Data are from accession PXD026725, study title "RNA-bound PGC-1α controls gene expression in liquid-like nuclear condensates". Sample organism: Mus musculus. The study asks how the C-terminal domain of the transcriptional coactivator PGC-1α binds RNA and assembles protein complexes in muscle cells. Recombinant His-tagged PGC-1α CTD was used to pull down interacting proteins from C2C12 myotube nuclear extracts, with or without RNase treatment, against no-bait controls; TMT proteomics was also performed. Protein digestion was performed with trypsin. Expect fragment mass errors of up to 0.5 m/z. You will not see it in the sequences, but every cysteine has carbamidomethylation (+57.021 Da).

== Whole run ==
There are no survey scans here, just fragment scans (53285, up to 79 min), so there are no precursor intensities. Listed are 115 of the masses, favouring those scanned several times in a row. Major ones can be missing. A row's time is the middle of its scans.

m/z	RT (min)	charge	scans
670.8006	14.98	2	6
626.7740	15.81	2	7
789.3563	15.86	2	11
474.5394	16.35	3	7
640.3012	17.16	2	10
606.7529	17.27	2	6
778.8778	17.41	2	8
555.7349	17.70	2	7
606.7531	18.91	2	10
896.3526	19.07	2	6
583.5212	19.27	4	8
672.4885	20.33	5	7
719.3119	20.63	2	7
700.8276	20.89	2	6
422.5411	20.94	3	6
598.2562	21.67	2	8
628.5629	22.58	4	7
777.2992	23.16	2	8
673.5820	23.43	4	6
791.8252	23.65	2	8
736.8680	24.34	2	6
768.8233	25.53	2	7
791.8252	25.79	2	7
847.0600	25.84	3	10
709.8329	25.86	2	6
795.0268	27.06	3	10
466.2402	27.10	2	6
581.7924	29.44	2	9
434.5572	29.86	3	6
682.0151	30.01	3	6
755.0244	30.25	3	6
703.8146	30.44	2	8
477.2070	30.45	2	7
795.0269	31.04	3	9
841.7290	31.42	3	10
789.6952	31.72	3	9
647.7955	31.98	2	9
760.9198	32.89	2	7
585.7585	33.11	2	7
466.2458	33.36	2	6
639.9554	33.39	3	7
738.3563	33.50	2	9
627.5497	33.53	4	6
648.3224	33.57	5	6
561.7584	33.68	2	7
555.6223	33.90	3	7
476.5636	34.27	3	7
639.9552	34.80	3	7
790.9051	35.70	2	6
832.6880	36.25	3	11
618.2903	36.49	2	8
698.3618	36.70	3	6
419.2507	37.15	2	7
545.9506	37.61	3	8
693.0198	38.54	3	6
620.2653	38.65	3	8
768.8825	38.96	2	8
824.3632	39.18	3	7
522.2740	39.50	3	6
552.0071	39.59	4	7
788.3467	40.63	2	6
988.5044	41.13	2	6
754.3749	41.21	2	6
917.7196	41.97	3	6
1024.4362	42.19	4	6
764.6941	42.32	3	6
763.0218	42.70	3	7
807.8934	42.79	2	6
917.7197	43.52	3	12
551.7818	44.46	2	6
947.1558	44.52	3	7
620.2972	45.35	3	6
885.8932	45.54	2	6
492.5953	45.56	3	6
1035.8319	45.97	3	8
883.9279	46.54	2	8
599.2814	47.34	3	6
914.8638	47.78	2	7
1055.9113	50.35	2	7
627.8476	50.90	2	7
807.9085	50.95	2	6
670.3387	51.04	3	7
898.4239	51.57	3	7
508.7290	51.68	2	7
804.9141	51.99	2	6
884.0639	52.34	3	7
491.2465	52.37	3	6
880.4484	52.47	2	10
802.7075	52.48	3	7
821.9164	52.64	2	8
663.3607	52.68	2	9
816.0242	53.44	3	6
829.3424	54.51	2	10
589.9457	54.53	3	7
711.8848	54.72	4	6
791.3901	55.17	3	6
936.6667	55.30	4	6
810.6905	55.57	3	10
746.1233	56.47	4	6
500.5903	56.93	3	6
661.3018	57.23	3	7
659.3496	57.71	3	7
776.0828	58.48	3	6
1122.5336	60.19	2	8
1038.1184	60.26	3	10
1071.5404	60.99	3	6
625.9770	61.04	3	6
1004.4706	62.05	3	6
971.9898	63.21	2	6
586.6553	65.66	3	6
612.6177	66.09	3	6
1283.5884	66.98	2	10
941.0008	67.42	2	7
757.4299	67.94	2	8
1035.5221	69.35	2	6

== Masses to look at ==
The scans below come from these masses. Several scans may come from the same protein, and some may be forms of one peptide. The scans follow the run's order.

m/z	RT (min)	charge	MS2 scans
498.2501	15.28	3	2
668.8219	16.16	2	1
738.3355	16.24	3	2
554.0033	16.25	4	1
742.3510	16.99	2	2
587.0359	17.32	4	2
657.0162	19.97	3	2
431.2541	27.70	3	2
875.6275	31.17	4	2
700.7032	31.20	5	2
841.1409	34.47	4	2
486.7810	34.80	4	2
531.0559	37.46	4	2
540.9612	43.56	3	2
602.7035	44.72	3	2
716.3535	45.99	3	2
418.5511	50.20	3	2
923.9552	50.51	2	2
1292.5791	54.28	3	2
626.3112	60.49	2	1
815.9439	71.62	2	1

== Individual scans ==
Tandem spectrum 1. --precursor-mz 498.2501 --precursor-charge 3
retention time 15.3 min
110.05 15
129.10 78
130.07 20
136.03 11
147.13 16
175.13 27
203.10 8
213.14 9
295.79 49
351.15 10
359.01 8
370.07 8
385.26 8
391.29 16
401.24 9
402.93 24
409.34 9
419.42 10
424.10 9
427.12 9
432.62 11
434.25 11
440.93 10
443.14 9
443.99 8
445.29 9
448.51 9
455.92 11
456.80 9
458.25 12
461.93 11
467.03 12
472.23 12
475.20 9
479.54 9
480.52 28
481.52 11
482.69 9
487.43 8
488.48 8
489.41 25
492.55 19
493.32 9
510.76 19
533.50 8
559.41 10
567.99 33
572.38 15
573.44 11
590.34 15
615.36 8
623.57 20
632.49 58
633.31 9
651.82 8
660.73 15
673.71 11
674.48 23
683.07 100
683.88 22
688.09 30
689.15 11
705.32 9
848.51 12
Call: KTENSEVDTSARR 99%
Source protein: Biorientation of chromosomes in cell division protein 1-like 1 (Bod1l, E9Q6J5)
Peak labels: 175.13 (y1), 213.14 (b2-17), 295.79 (y5^2+), 402.93 (y7^2+), 489.41 (y4), 492.55 (precursor-18^3+), 510.76 (y9^2+), 567.99 (y10^2+), 572.38 (y5-18), 590.34 (y5), 632.49 (y11^2+), 683.07 (y12^2+), 705.32 (y6)

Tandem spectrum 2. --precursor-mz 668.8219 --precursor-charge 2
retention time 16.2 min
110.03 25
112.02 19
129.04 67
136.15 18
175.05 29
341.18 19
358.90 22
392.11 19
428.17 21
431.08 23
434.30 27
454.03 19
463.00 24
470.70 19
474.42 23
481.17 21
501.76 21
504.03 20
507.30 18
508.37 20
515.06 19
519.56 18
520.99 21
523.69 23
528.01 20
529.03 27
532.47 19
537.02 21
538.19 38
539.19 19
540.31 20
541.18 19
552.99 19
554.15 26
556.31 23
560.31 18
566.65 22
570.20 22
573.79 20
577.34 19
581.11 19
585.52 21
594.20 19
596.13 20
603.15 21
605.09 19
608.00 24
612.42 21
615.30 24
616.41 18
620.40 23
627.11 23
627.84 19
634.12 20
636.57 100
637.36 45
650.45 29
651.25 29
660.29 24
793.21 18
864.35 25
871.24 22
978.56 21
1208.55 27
Call: KTENSEVDTSAR 99%
Source protein: Biorientation of chromosomes in cell division protein 1-like 1 (Bod1l, E9Q6J5)
Peak labels: 175.05 (y1), 341.18 (b3-18), 434.30 (y4), 560.31 (b5), 864.35 (y8), 978.56 (y9), 1208.55 (y11)

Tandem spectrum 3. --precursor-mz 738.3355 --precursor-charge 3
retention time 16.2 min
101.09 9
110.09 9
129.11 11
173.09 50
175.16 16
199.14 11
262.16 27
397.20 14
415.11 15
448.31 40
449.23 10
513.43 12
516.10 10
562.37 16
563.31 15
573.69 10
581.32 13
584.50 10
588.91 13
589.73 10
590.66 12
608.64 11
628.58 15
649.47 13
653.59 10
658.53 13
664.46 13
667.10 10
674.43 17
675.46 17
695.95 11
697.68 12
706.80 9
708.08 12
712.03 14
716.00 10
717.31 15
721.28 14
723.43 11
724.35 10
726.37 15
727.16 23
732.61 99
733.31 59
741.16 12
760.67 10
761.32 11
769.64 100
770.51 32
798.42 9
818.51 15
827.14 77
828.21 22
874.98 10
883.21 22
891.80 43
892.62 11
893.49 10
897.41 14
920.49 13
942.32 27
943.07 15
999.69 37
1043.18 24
Call: QSDTEDGSSKRETQTDSVSR 99%
Source protein: Protein phosphatase 1 regulatory subunit 12A (Ppp1r12a, Q9DBR7)
Peak labels: 101.09 (a1), 175.16 (y1), 199.14 (b2-17), 262.16 (y2), 448.31 (y4), 449.23 (y4 isotope), 563.31 (y5), 664.46 (y6), 697.68 (y12^2+), 732.61 (precursor-18^3+), 733.31 (b7), 741.16 (y13^2+), 769.64 (y14^2+), 827.14 (y15^2+), 891.80 (y16^2+), 893.49 (y8), 942.32 (y17^2+), 999.69 (y18^2+), 1043.18 (y19^2+)

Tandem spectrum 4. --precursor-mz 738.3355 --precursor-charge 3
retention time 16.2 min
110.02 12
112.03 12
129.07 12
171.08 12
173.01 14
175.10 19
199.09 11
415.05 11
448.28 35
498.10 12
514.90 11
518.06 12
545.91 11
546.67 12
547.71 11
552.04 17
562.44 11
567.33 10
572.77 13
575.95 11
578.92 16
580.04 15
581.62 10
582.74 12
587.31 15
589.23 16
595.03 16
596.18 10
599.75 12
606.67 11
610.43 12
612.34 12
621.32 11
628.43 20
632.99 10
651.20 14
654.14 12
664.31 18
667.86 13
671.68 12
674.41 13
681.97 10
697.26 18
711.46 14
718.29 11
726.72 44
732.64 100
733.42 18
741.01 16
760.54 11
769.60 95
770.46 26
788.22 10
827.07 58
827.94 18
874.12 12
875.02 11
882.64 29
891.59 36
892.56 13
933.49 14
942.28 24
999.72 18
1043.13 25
The same precursor as scan 3 and at about the same time. Recurring here: that scan's y12^2+, y13^2+, y14^2+, y15^2+, y16^2+, y17^2+, y18^2+ and y19^2+.
Call: QSDTEDGSSKRETQTDSVSR 99%
Source protein: Protein phosphatase 1 regulatory subunit 12A (Ppp1r12a, Q9DBR7)
Peak labels: 175.10 (y1), 199.09 (b2-17), 448.28 (y4), 654.14 (y11^2+), 664.31 (y6), 697.26 (y12^2+), 711.46 (b13^2+), 732.64 (precursor-18^3+), 741.01 (y13^2+), 769.60 (y14^2+), 827.07 (y15^2+), 891.59 (y16^2+), 942.28 (y17^2+), 999.72 (y18^2+), 1043.13 (y19^2+)

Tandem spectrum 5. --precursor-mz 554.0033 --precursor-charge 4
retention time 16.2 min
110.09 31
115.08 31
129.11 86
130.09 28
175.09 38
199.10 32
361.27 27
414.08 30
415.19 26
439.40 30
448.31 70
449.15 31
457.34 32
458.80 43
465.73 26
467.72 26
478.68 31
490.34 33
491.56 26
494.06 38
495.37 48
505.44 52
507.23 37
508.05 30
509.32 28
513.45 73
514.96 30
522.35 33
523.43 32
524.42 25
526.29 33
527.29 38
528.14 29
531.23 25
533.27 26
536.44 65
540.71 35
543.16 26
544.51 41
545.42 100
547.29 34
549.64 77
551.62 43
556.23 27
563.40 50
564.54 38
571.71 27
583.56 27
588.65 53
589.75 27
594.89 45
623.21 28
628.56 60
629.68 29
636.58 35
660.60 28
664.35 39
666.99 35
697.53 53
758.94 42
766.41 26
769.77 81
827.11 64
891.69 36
The same neutral mass as scan 3, in a different charge state and at about the same time. The peaks in common include that scan's y1, y4, y5, y6, y12^2+, y14^2+, y15^2+ and y16^2+.
Call: QSDTEDGSSKRETQTDSVSR 99%
Source protein: Protein phosphatase 1 regulatory subunit 12A (Ppp1r12a, Q9DBR7)
Peak labels: 175.09 (y1), 361.27 (y3), 414.08 (b4-18), 448.31 (y4), 509.32 (b10-18^2+), 513.45 (y14^3+), 533.27 (a5), 543.16 (b5-18), 549.64 (precursor-18^4+), 563.40 (y5), 594.89 (y16^3+), 628.56 (y17^3+), 664.35 (y6), 666.99 (y18^3+), 697.53 (y12^2+), 766.41 (b14-18^2+), 769.77 (y14^2+), 827.11 (y15^2+), 891.69 (y16^2+)

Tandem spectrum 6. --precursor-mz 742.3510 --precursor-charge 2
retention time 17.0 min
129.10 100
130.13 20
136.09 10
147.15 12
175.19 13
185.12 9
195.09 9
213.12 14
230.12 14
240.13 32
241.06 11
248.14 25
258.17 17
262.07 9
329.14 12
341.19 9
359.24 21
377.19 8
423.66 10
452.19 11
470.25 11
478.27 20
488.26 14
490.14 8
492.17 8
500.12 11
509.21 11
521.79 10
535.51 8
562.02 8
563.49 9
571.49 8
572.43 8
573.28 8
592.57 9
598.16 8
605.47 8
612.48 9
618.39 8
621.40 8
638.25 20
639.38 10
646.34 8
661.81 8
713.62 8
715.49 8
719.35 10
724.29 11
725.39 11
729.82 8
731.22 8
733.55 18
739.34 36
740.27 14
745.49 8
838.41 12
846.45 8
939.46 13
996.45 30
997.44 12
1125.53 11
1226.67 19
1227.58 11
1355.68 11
Call: KETEGTVTCTETK 99%
Source protein: Biorientation of chromosomes in cell division protein 1-like 1 (Bod1l, E9Q6J5)
Peak labels: 129.10 (y1-18), 147.15 (y1), 230.12 (a2 or y2-18), 240.13 (b2-18), 248.14 (y2), 258.17 (b2), 341.19 (b3-18), 359.24 (b3), 377.19 (y3), 470.25 (b4-18), 478.27 (y4), 488.26 (b4), 563.49 (y10^2+), 618.39 (a6), 621.40 (y5-17), 638.25 (y5), 639.38 (y5 isotope), 646.34 (b6), 733.55 (precursor-18^2+), 739.34 (y6), 740.27 (y6 isotope), 745.49 (b7), 838.41 (y7), 846.45 (b8), 939.46 (y8), 996.45 (y9), 997.44 (y9 isotope), 1125.53 (y10), 1226.67 (y11), 1227.58 (y11 isotope), 1355.68 (y12)

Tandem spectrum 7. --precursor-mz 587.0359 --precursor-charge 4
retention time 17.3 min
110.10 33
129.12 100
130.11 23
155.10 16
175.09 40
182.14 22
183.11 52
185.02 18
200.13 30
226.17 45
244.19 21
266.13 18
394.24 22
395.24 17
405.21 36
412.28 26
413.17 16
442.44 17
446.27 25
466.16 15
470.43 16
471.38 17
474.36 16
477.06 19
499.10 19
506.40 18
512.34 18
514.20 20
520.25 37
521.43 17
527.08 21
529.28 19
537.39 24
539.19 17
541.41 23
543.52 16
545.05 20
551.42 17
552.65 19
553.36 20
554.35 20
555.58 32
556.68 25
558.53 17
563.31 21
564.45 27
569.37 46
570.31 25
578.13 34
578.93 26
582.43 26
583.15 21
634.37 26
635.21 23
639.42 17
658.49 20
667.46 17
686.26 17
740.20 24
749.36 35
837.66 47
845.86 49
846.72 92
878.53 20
Call: QVTTPKPDKEKNTEDNDTER 99%
Source protein: Biorientation of chromosomes in cell division protein 1-like 1 (Bod1l, E9Q6J5)
Peak labels: 175.09 (y1), 200.13 (a2), 405.21 (y3), 520.25 (y4), 521.43 (y4 isotope), 634.37 (y5), 749.36 (y6), 845.86 (y14^2+)

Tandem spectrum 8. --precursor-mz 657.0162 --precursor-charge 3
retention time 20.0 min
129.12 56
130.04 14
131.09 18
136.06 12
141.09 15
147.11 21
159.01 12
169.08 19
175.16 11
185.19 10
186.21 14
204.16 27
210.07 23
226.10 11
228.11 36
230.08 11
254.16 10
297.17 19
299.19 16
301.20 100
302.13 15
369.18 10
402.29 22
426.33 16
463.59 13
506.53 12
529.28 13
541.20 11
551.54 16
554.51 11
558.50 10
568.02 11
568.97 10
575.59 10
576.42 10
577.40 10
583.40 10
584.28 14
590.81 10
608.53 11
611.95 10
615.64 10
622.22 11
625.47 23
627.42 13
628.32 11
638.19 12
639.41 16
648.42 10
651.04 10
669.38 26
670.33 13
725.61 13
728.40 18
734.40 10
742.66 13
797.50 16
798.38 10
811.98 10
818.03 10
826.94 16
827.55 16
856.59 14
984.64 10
Call: GTSAPAKESSQKGAPAVTPGK 99%
Source protein: Treacle protein (Tcof1, O08784)
Peak labels: 129.12 (y1-18), 131.09 (a2), 141.09 (b2-18), 147.11 (y1), 159.01 (b2), 204.16 (y2), 228.11 (b3-18), 299.19 (b4-18), 301.20 (y3), 402.29 (y4), 463.59 (y10^2+), 669.38 (y7), 670.33 (y7 isotope), 797.50 (y9), 798.38 (y9 isotope), 826.94 (y17^2+)

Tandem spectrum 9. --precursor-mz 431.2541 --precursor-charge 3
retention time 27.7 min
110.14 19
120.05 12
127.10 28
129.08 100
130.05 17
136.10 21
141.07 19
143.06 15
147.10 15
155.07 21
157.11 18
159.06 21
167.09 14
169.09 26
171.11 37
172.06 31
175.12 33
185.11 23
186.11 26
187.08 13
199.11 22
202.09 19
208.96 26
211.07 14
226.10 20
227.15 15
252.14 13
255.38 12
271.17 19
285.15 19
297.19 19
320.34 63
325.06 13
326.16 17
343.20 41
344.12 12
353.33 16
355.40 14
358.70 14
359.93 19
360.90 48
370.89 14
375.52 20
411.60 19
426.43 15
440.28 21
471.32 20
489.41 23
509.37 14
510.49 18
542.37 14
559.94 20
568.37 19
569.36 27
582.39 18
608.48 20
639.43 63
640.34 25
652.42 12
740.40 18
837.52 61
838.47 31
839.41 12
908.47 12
Call: LGNVAPTPAKPAR 99%
Source protein: Treacle protein (Tcof1, O08784)
Peak labels: 143.06 (a2 or b3^2+), 157.11 (y1-18), 171.11 (b2), 175.12 (y1), 285.15 (b3), 320.34 (y6^2+), 326.16 (y3-17), 343.20 (y3), 370.89 (y7^2+), 471.32 (y4), 542.37 (y5), 639.43 (y6), 640.34 (y6 isotope), 740.40 (y7), 837.52 (y8), 838.47 (y8 isotope), 908.47 (y9)

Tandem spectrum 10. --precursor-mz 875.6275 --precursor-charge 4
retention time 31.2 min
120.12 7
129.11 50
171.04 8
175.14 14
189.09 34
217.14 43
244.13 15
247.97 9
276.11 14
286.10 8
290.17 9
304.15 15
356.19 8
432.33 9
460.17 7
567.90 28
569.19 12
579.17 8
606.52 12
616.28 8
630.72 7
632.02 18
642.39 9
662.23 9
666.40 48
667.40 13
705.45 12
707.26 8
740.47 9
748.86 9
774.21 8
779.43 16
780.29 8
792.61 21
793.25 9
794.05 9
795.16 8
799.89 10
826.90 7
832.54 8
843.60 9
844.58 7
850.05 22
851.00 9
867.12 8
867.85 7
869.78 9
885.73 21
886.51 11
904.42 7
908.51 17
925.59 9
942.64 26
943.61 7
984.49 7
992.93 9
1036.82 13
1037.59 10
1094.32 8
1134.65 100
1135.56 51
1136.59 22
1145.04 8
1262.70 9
Call: SESCSEDKCETDSTNADSSFKPEELPHKER 99%
Source protein: Biorientation of chromosomes in cell division protein 1-like 1 (Bod1l, E9Q6J5)
Peak labels: 120.12 (imm F), 175.14 (y1), 189.09 (a2), 217.14 (b2), 276.11 (a3), 304.15 (y2 or b3), 432.33 (y3), 567.90 (y9^2+), 569.19 (y4), 632.02 (y10^2+), 662.23 (b6-18), 666.40 (y5), 667.40 (y5 isotope), 705.45 (y11^2+), 779.43 (y6), 780.29 (y6 isotope), 792.61 (y13^2+), 850.05 (y14^2+), 885.73 (y15^2+), 908.51 (y7), 942.64 (y16^2+), 992.93 (y17^2+), 1036.82 (y18^2+ or b19-18^2+), 1037.59 (y8), 1094.32 (y19^2+), 1134.65 (y9), 1135.56 (y9 isotope), 1262.70 (y10)

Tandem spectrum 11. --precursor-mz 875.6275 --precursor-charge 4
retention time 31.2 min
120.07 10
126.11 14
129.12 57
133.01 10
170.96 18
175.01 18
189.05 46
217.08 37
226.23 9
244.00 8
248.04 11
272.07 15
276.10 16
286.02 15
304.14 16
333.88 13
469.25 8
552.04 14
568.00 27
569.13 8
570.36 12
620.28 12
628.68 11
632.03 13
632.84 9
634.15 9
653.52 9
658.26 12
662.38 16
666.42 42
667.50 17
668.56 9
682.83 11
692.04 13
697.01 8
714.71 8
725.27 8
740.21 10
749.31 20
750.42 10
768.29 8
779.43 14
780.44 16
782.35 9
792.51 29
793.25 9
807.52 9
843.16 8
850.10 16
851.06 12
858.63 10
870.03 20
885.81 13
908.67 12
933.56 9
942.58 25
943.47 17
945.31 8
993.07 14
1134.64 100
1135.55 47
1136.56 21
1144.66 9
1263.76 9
Same precursor as scan 10 and at about the same time. The peaks in common include scan 10's y6, y9, y9^2+, y10^2+, y13^2+, y14^2+, y16^2+ and y17^2+.
Call: SESCSEDKCETDSTNADSSFKPEELPHKER 99%
Source protein: Biorientation of chromosomes in cell division protein 1-like 1 (Bod1l, E9Q6J5)
Peak labels: 120.07 (imm F), 175.01 (y1), 189.05 (a2), 217.08 (b2), 304.14 (y2 or b3), 333.88 (y5^2+), 568.00 (y9^2+), 632.03 (y10^2+), 666.42 (y5), 667.50 (y5 isotope), 714.71 (b12^2+), 779.43 (y6), 792.51 (y13^2+), 850.10 (y14^2+), 933.56 (y16-18^2+), 942.58 (y16^2+), 993.07 (y17^2+), 1134.64 (y9), 1135.55 (y9 isotope), 1144.66 (y20^2+)

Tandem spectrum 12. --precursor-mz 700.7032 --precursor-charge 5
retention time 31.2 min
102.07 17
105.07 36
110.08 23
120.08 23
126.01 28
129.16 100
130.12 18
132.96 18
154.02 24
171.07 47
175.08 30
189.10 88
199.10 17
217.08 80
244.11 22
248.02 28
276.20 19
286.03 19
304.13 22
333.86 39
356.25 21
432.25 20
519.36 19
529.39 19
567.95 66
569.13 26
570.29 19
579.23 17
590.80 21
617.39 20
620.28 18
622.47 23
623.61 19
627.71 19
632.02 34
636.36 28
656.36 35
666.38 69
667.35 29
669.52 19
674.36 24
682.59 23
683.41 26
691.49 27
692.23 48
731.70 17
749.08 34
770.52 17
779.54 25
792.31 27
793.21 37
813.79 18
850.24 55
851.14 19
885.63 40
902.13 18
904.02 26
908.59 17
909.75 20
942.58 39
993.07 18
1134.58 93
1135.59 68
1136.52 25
Same neutral mass as scan 10, in a different charge state and at about the same time. Shared peaks include that scan's y7, y9, y9^2+, y10^2+, y14^2+, y15^2+, y16^2+ and y17^2+.
Call: SESCSEDKCETDSTNADSSFKPEELPHKER 99%
Source protein: Biorientation of chromosomes in cell division protein 1-like 1 (Bod1l, E9Q6J5)
Peak labels: 110.08 (imm H), 120.08 (imm F), 175.08 (y1), 189.10 (a2), 199.10 (b2-18), 217.08 (b2), 276.20 (a3 or b5^2+), 286.03 (b3-18 or y2-18), 304.13 (y2 or b3), 333.86 (y5^2+), 432.25 (y3), 519.36 (y8^2+), 567.95 (y9^2+), 590.80 (y15^3+), 632.02 (y10^2+), 666.38 (y5), 667.35 (y5 isotope), 691.49 (y18^3+), 749.08 (y12^2+), 779.54 (y6), 850.24 (y14^2+), 885.63 (y15^2+), 908.59 (y7), 942.58 (y16^2+), 993.07 (y17^2+), 1134.58 (y9), 1135.59 (y9 isotope)

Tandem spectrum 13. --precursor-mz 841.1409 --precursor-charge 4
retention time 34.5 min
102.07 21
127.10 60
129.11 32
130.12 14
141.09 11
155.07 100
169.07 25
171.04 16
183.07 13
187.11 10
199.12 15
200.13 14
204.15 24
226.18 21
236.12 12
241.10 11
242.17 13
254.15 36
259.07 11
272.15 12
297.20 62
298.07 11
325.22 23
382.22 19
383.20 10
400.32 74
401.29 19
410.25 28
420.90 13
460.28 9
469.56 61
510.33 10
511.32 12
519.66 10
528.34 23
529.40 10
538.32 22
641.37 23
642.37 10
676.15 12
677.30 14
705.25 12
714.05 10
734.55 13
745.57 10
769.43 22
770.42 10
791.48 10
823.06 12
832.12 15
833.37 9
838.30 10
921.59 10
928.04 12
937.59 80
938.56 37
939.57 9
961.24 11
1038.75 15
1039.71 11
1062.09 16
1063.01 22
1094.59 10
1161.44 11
Call: GPVAGTGEDSESSSKEESDSEEETPAQIKPVGK 90%
Source protein: Treacle protein (Tcof1, O08784)
Peak labels: 127.10 (a2), 129.11 (y1-18), 155.07 (b2), 187.11 (y2-17), 204.15 (y2), 226.18 (a3), 236.12 (b3-18), 254.15 (b3), 297.20 (a4), 325.22 (b4), 382.22 (b5), 400.32 (y4), 401.29 (y4 isotope), 420.90 (y8^2+), 469.56 (y9^2+), 510.33 (y5-18), 511.32 (y5-17), 528.34 (y5), 529.40 (y5 isotope), 641.37 (y6 or a8), 769.43 (y7), 770.42 (y7 isotope), 937.59 (y9), 938.56 (y9 isotope), 1038.75 (y10), 1039.71 (y10 isotope), 1094.59 (y20^2+)

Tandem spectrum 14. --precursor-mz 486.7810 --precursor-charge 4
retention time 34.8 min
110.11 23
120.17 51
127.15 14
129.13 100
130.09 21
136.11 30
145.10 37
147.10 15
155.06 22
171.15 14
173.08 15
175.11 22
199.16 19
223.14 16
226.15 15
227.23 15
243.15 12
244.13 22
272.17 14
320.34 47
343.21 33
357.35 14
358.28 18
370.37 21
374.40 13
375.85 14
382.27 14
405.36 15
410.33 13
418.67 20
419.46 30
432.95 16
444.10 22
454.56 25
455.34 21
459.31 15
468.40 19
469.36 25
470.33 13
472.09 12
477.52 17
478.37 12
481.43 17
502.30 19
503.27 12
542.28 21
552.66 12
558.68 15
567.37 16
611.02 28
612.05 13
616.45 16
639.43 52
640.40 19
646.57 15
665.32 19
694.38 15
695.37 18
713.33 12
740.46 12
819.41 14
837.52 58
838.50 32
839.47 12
Against scan 9, this peptide measures about 652.35 Da heavier. Shared peaks include that scan's y1, y3, y5, y6, y6^2+, y7 and y8.
Call: TAPGPTKLGNVAPTPAKPAR 99%
Source protein: Treacle protein (Tcof1, O08784)
Peak labels: 145.10 (a2), 155.06 (b2-18), 173.08 (b2), 175.11 (y1), 320.34 (y6^2+), 343.21 (y3), 419.46 (y8^2+), 469.36 (b10^2+), 542.28 (y5), 639.43 (y6), 640.40 (y6 isotope), 646.57 (y13^2+), 740.46 (y7), 837.52 (y8), 838.50 (y8 isotope)

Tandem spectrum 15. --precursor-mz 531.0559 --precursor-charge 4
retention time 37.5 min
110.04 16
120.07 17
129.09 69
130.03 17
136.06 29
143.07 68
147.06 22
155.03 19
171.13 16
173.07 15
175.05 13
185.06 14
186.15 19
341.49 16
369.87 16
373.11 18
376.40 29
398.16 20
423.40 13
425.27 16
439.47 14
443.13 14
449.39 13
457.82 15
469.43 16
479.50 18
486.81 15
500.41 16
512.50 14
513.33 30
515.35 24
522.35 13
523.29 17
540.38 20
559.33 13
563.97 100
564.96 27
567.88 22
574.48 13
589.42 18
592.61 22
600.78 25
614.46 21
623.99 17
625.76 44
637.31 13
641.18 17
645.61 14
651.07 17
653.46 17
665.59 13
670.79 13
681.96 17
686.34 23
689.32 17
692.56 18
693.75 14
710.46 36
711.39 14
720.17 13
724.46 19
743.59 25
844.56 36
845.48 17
Call: GISGKGPILATPGKTGPAATQAK 99%
Source protein: Treacle protein (Tcof1, O08784)
Peak labels: 129.09 (y1-18), 143.07 (a2), 147.06 (y1), 171.13 (b2), 425.27 (b5-18), 500.41 (b6 or y5-18), 515.35 (y11^2+), 563.97 (y12^2+), 589.42 (y6), 614.46 (y13^2+), 686.34 (y7), 710.46 (b8), 711.39 (b8 isotope), 743.59 (y8), 844.56 (y9), 845.48 (y9 isotope)

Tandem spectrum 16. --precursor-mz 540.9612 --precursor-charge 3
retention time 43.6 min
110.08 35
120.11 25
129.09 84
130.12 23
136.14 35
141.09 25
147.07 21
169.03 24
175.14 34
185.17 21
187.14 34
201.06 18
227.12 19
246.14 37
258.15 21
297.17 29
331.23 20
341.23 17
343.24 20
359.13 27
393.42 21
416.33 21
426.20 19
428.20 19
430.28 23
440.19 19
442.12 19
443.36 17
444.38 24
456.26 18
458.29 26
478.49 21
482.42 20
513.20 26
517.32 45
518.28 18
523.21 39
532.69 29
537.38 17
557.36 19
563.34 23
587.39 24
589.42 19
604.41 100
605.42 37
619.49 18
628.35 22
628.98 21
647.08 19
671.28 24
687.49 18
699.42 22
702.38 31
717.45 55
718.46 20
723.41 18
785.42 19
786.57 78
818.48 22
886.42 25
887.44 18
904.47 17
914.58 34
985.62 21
Call: KETVEDTTISTGLVK 99%
Source protein: Biorientation of chromosomes in cell division protein 1-like 1 (Bod1l, E9Q6J5)
Peak labels: 129.09 (y1-18), 147.07 (y1), 246.14 (y2), 258.15 (b2), 331.23 (a3), 341.23 (y3-18 or b3-18), 416.33 (y4), 430.28 (a4), 458.29 (b4), 517.32 (y5), 518.28 (y5 isotope), 587.39 (b5), 604.41 (y6), 605.42 (y6 isotope), 702.38 (b6), 717.45 (y7), 718.46 (y7 isotope), 818.48 (y8), 886.42 (b8-18), 887.44 (b8-18 isotope), 904.47 (b8)

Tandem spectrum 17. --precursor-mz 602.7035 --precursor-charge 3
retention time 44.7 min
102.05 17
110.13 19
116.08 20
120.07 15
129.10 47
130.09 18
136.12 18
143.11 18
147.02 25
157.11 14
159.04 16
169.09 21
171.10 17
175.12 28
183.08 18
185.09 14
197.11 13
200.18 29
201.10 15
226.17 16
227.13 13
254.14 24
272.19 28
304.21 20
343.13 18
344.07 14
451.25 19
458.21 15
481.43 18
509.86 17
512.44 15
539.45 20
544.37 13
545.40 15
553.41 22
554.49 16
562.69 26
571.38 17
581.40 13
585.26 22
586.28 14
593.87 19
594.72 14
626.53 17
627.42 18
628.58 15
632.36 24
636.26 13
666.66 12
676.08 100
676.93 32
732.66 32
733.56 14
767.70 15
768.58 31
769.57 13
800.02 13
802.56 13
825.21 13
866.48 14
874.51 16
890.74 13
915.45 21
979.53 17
Call: ASLALPQKVRPVATQVK 99%
Source protein: Treacle protein (Tcof1, O08784)
Peak labels: 129.10 (y1-18), 147.02 (y1), 159.04 (b2), 254.14 (b3-18), 272.19 (b3), 343.13 (b4), 458.21 (y4-17), 553.41 (b6), 581.40 (b11^2+), 627.42 (y11^2+ or y6-18), 666.66 (b13^2+), 676.08 (y12^2+), 732.66 (y13^2+)

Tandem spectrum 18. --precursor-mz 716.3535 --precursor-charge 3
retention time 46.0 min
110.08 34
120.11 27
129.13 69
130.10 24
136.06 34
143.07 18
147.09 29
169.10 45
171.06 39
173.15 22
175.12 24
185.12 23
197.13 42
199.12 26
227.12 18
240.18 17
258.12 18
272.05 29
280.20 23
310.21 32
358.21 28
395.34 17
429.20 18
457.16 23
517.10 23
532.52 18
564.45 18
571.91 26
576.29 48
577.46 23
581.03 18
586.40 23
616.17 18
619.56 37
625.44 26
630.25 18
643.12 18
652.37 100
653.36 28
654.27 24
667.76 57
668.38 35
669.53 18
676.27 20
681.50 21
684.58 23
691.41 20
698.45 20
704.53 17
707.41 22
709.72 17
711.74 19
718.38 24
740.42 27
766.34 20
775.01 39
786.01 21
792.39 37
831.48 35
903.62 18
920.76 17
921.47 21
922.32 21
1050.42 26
Call: TSTPVILEGAQEETDTRDGK 99%
Source protein: Biorientation of chromosomes in cell division protein 1-like 1 (Bod1l, E9Q6J5)
Peak labels: 129.13 (y1-18), 147.09 (y1), 171.06 (b2-18), 272.05 (b3-18), 457.16 (y4-18), 576.29 (y5), 577.46 (y5 isotope), 625.44 (y11^2+), 691.41 (y6), 718.38 (y13^2+), 775.01 (y14^2+), 792.39 (y7), 831.48 (y15^2+), 921.47 (y8), 1050.42 (y9)

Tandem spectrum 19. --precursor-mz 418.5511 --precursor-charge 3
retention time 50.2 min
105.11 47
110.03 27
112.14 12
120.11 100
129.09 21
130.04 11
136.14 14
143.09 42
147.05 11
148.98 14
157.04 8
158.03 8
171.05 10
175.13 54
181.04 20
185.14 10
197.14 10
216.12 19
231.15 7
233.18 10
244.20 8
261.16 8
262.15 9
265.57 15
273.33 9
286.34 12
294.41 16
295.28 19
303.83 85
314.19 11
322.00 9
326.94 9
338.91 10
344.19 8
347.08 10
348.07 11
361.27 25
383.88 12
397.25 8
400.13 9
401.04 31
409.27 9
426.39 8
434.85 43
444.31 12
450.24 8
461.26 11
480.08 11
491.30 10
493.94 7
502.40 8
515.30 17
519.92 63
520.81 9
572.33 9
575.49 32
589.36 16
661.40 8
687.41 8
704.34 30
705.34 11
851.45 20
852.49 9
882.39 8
Call: SQGLFDQFRR 99%
Source protein: Biorientation of chromosomes in cell division protein 1-like 1 (Bod1l, E9Q6J5)
Peak labels: 120.11 (imm F), 175.13 (y1), 216.12 (b2), 303.83 (y4^2+), 314.19 (y2-17), 347.08 (y8^3+), 361.27 (y5^2+), 434.85 (y6^2+), 461.26 (y3-17), 491.30 (y7^2+), 519.92 (y8^2+), 589.36 (y4-17)

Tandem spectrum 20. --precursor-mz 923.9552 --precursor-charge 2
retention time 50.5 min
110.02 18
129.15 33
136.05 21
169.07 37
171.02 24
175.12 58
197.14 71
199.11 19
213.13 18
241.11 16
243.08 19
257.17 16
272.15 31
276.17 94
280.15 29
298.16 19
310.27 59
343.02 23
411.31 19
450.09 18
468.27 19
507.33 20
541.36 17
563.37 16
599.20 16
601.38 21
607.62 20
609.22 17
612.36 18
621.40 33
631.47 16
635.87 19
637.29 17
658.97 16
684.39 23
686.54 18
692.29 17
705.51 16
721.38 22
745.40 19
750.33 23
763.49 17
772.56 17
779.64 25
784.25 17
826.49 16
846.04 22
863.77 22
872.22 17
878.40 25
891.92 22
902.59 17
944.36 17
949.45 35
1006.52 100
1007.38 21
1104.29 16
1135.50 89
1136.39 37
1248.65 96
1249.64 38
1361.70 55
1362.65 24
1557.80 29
Relative to scan 18, this peptide measures about 300.14 Da lighter. Moved by the same mass: scan 18's y5 to 276.17 (y2 here), y8 to 621.40 (y5 here), y9 to 750.33 (y6 here).
Call: TSTPVILEGAQEETDTR 99%
Source protein: Biorientation of chromosomes in cell division protein 1-like 1 (Bod1l, E9Q6J5)
Peak labels: 171.02 (b2-18), 175.12 (y1), 272.15 (b3-18), 276.17 (y2), 468.27 (b5-18), 621.40 (y5), 684.39 (a7), 750.33 (y6), 779.64 (y14^2+), 878.40 (y7), 949.45 (y8), 1006.52 (y9), 1007.38 (y9 isotope), 1135.50 (y10), 1136.39 (y10 isotope), 1248.65 (y11), 1249.64 (y11 isotope), 1361.70 (y12), 1362.65 (y12 isotope), 1557.80 (y14)

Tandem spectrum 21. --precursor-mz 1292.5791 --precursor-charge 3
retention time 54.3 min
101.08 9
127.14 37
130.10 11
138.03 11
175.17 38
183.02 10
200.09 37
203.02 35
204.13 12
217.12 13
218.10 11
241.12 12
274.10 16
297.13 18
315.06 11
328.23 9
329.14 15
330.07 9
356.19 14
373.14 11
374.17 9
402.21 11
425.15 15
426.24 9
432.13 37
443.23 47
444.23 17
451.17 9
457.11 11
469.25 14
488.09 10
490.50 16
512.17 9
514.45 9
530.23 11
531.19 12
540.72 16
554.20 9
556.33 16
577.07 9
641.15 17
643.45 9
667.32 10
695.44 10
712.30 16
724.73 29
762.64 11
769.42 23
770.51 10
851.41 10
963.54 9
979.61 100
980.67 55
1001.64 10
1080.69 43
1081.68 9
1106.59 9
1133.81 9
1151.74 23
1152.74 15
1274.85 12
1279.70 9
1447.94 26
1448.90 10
Call: AMAQEDSESLEEDSSSEEEDETPAQATPLGRLPQAK 90%
Source protein: Treacle protein (Tcof1, O08784)
Peak labels: 130.10 (y1-17), 175.17 (a2), 200.09 (y2-18), 203.02 (b2), 218.10 (y2), 274.10 (b3), 328.23 (y3-18), 329.14 (y3-17), 402.21 (b4), 425.15 (y4-18), 432.13 (b8^2+), 443.23 (y4), 444.23 (y4 isotope), 490.50 (y9^2+), 531.19 (b5), 556.33 (y5), 695.44 (y6-17), 712.30 (y6), 769.42 (y7), 770.51 (y7 isotope), 979.61 (y9), 980.67 (y9 isotope), 1080.69 (y10), 1081.68 (y10 isotope), 1151.74 (y11), 1152.74 (y11 isotope), 1279.70 (y12), 1447.94 (y14), 1448.90 (y14 isotope)

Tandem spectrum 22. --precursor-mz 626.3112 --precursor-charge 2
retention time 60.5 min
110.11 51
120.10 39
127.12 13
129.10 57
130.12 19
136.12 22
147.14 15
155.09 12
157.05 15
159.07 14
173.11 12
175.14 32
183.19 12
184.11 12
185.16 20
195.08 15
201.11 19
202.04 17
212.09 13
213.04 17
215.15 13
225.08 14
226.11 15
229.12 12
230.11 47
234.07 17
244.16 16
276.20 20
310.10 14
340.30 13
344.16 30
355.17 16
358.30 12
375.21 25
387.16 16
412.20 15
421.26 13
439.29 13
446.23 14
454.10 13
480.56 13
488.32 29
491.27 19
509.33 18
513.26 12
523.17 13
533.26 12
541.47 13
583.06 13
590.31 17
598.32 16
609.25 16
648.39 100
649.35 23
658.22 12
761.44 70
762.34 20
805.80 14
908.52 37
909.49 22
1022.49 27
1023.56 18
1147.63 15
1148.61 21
Call: NDNFICLVTR 99%
Source protein: Biorientation of chromosomes in cell division protein 1-like 1 (Bod1l, E9Q6J5)
Peak labels: 120.10 (imm F), 157.05 (y1-18), 175.14 (y1), 212.09 (b2-18), 213.04 (b2-17), 230.11 (b2), 276.20 (y2), 344.16 (b3), 375.21 (y3), 488.32 (y4), 491.27 (b4), 648.39 (y5), 649.35 (y5 isotope), 761.44 (y6), 762.34 (y6 isotope), 908.52 (y7), 909.49 (y7 isotope), 1022.49 (y8), 1023.56 (y8 isotope)

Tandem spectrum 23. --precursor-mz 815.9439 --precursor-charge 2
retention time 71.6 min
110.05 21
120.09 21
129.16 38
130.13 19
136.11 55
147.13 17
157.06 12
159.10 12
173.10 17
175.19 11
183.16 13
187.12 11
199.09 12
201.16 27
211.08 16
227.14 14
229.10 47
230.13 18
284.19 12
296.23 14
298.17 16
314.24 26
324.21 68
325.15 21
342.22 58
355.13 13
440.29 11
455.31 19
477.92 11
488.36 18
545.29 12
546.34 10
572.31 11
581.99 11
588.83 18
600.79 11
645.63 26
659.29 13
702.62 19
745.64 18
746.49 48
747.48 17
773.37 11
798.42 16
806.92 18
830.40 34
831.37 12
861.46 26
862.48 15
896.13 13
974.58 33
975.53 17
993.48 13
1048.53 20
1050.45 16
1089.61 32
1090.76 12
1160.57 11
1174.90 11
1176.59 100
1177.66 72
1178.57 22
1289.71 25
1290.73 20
Call: [+42.0106]-VSLISDLDSLRGWK 99%
Source protein: Isoform 2 of CUGBP Elav-like family member 2 (Celf2, Q9Z0H4-2) (or a close relative)
Peak labels: 129.16 (y1-18), 147.13 (y1), 159.10 (imm W), 201.16 (a2), 211.08 (b2-18), 229.10 (b2), 314.24 (a3), 324.21 (b3-18), 342.22 (b3), 455.31 (b4), 545.29 (y9^2+), 546.34 (y4), 588.83 (y10^2+), 645.63 (y11^2+), 659.29 (y5), 745.64 (y13^2+), 746.49 (y6), 747.48 (y6 isotope), 806.92 (precursor-18^2+), 861.46 (y7), 862.48 (y7 isotope), 974.58 (y8), 975.53 (y8 isotope), 1089.61 (y9), 1090.76 (y9 isotope), 1176.59 (y10), 1177.66 (y10 isotope), 1289.71 (y11), 1290.73 (y11 isotope)

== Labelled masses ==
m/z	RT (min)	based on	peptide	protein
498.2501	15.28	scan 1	KTENSEVDTSARR	Bod1l
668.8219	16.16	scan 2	KTENSEVDTSAR	Bod1l
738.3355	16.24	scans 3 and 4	QSDTEDGSSKRETQTDSVSR	Ppp1r12a
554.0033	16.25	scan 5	QSDTEDGSSKRETQTDSVSR	Ppp1r12a
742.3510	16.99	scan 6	KETEGTVTCTETK	Bod1l
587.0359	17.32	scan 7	QVTTPKPDKEKNTEDNDTER	Bod1l
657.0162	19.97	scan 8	GTSAPAKESSQKGAPAVTPGK	Tcof1
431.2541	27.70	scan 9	LGNVAPTPAKPAR	Tcof1
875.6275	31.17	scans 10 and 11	SESCSEDKCETDSTNADSSFKPEELPHKER	Bod1l
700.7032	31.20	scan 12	SESCSEDKCETDSTNADSSFKPEELPHKER	Bod1l
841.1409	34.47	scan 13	GPVAGTGEDSESSSKEESDSEEETPAQIKPVGK	Tcof1
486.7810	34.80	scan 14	TAPGPTKLGNVAPTPAKPAR	Tcof1
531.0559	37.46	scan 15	GISGKGPILATPGKTGPAATQAK	Tcof1
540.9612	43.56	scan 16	KETVEDTTISTGLVK	Bod1l
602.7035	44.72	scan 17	ASLALPQKVRPVATQVK	Tcof1
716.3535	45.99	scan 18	TSTPVILEGAQEETDTRDGK	Bod1l
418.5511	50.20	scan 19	SQGLFDQFRR	Bod1l
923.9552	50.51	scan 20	TSTPVILEGAQEETDTR	Bod1l
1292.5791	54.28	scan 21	AMAQEDSESLEEDSSSEEEDETPAQATPLGRLPQAK	Tcof1
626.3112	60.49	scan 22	NDNFICLVTR	Bod1l
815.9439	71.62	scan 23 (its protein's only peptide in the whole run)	[+42.0106]-VSLISDLDSLRGWK	Celf2 (or a close relative) (rests on one peptide)

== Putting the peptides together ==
- Scans 1, 2, 6, 7, 10, 11, 12, 16, 18, 19, 20 and 22: 10 peptides of Biorientation of chromosomes in cell division protein 1-like 1 (Bod1l, E9Q6J5). These scans cover residues 61-70, 655-674, 862-891, 929-948, 1456-1468, 1696-1708, 1711-1720 and 1967-1981 of its 3032 residues.
- Scans 8, 9, 13, 14, 15, 17 and 21: 7 peptides of Treacle protein (Tcof1, O08784). These scans cover residues 235-254, 314-336, 378-398, 505-521, 656-691 and 748-780 of its 1320 residues.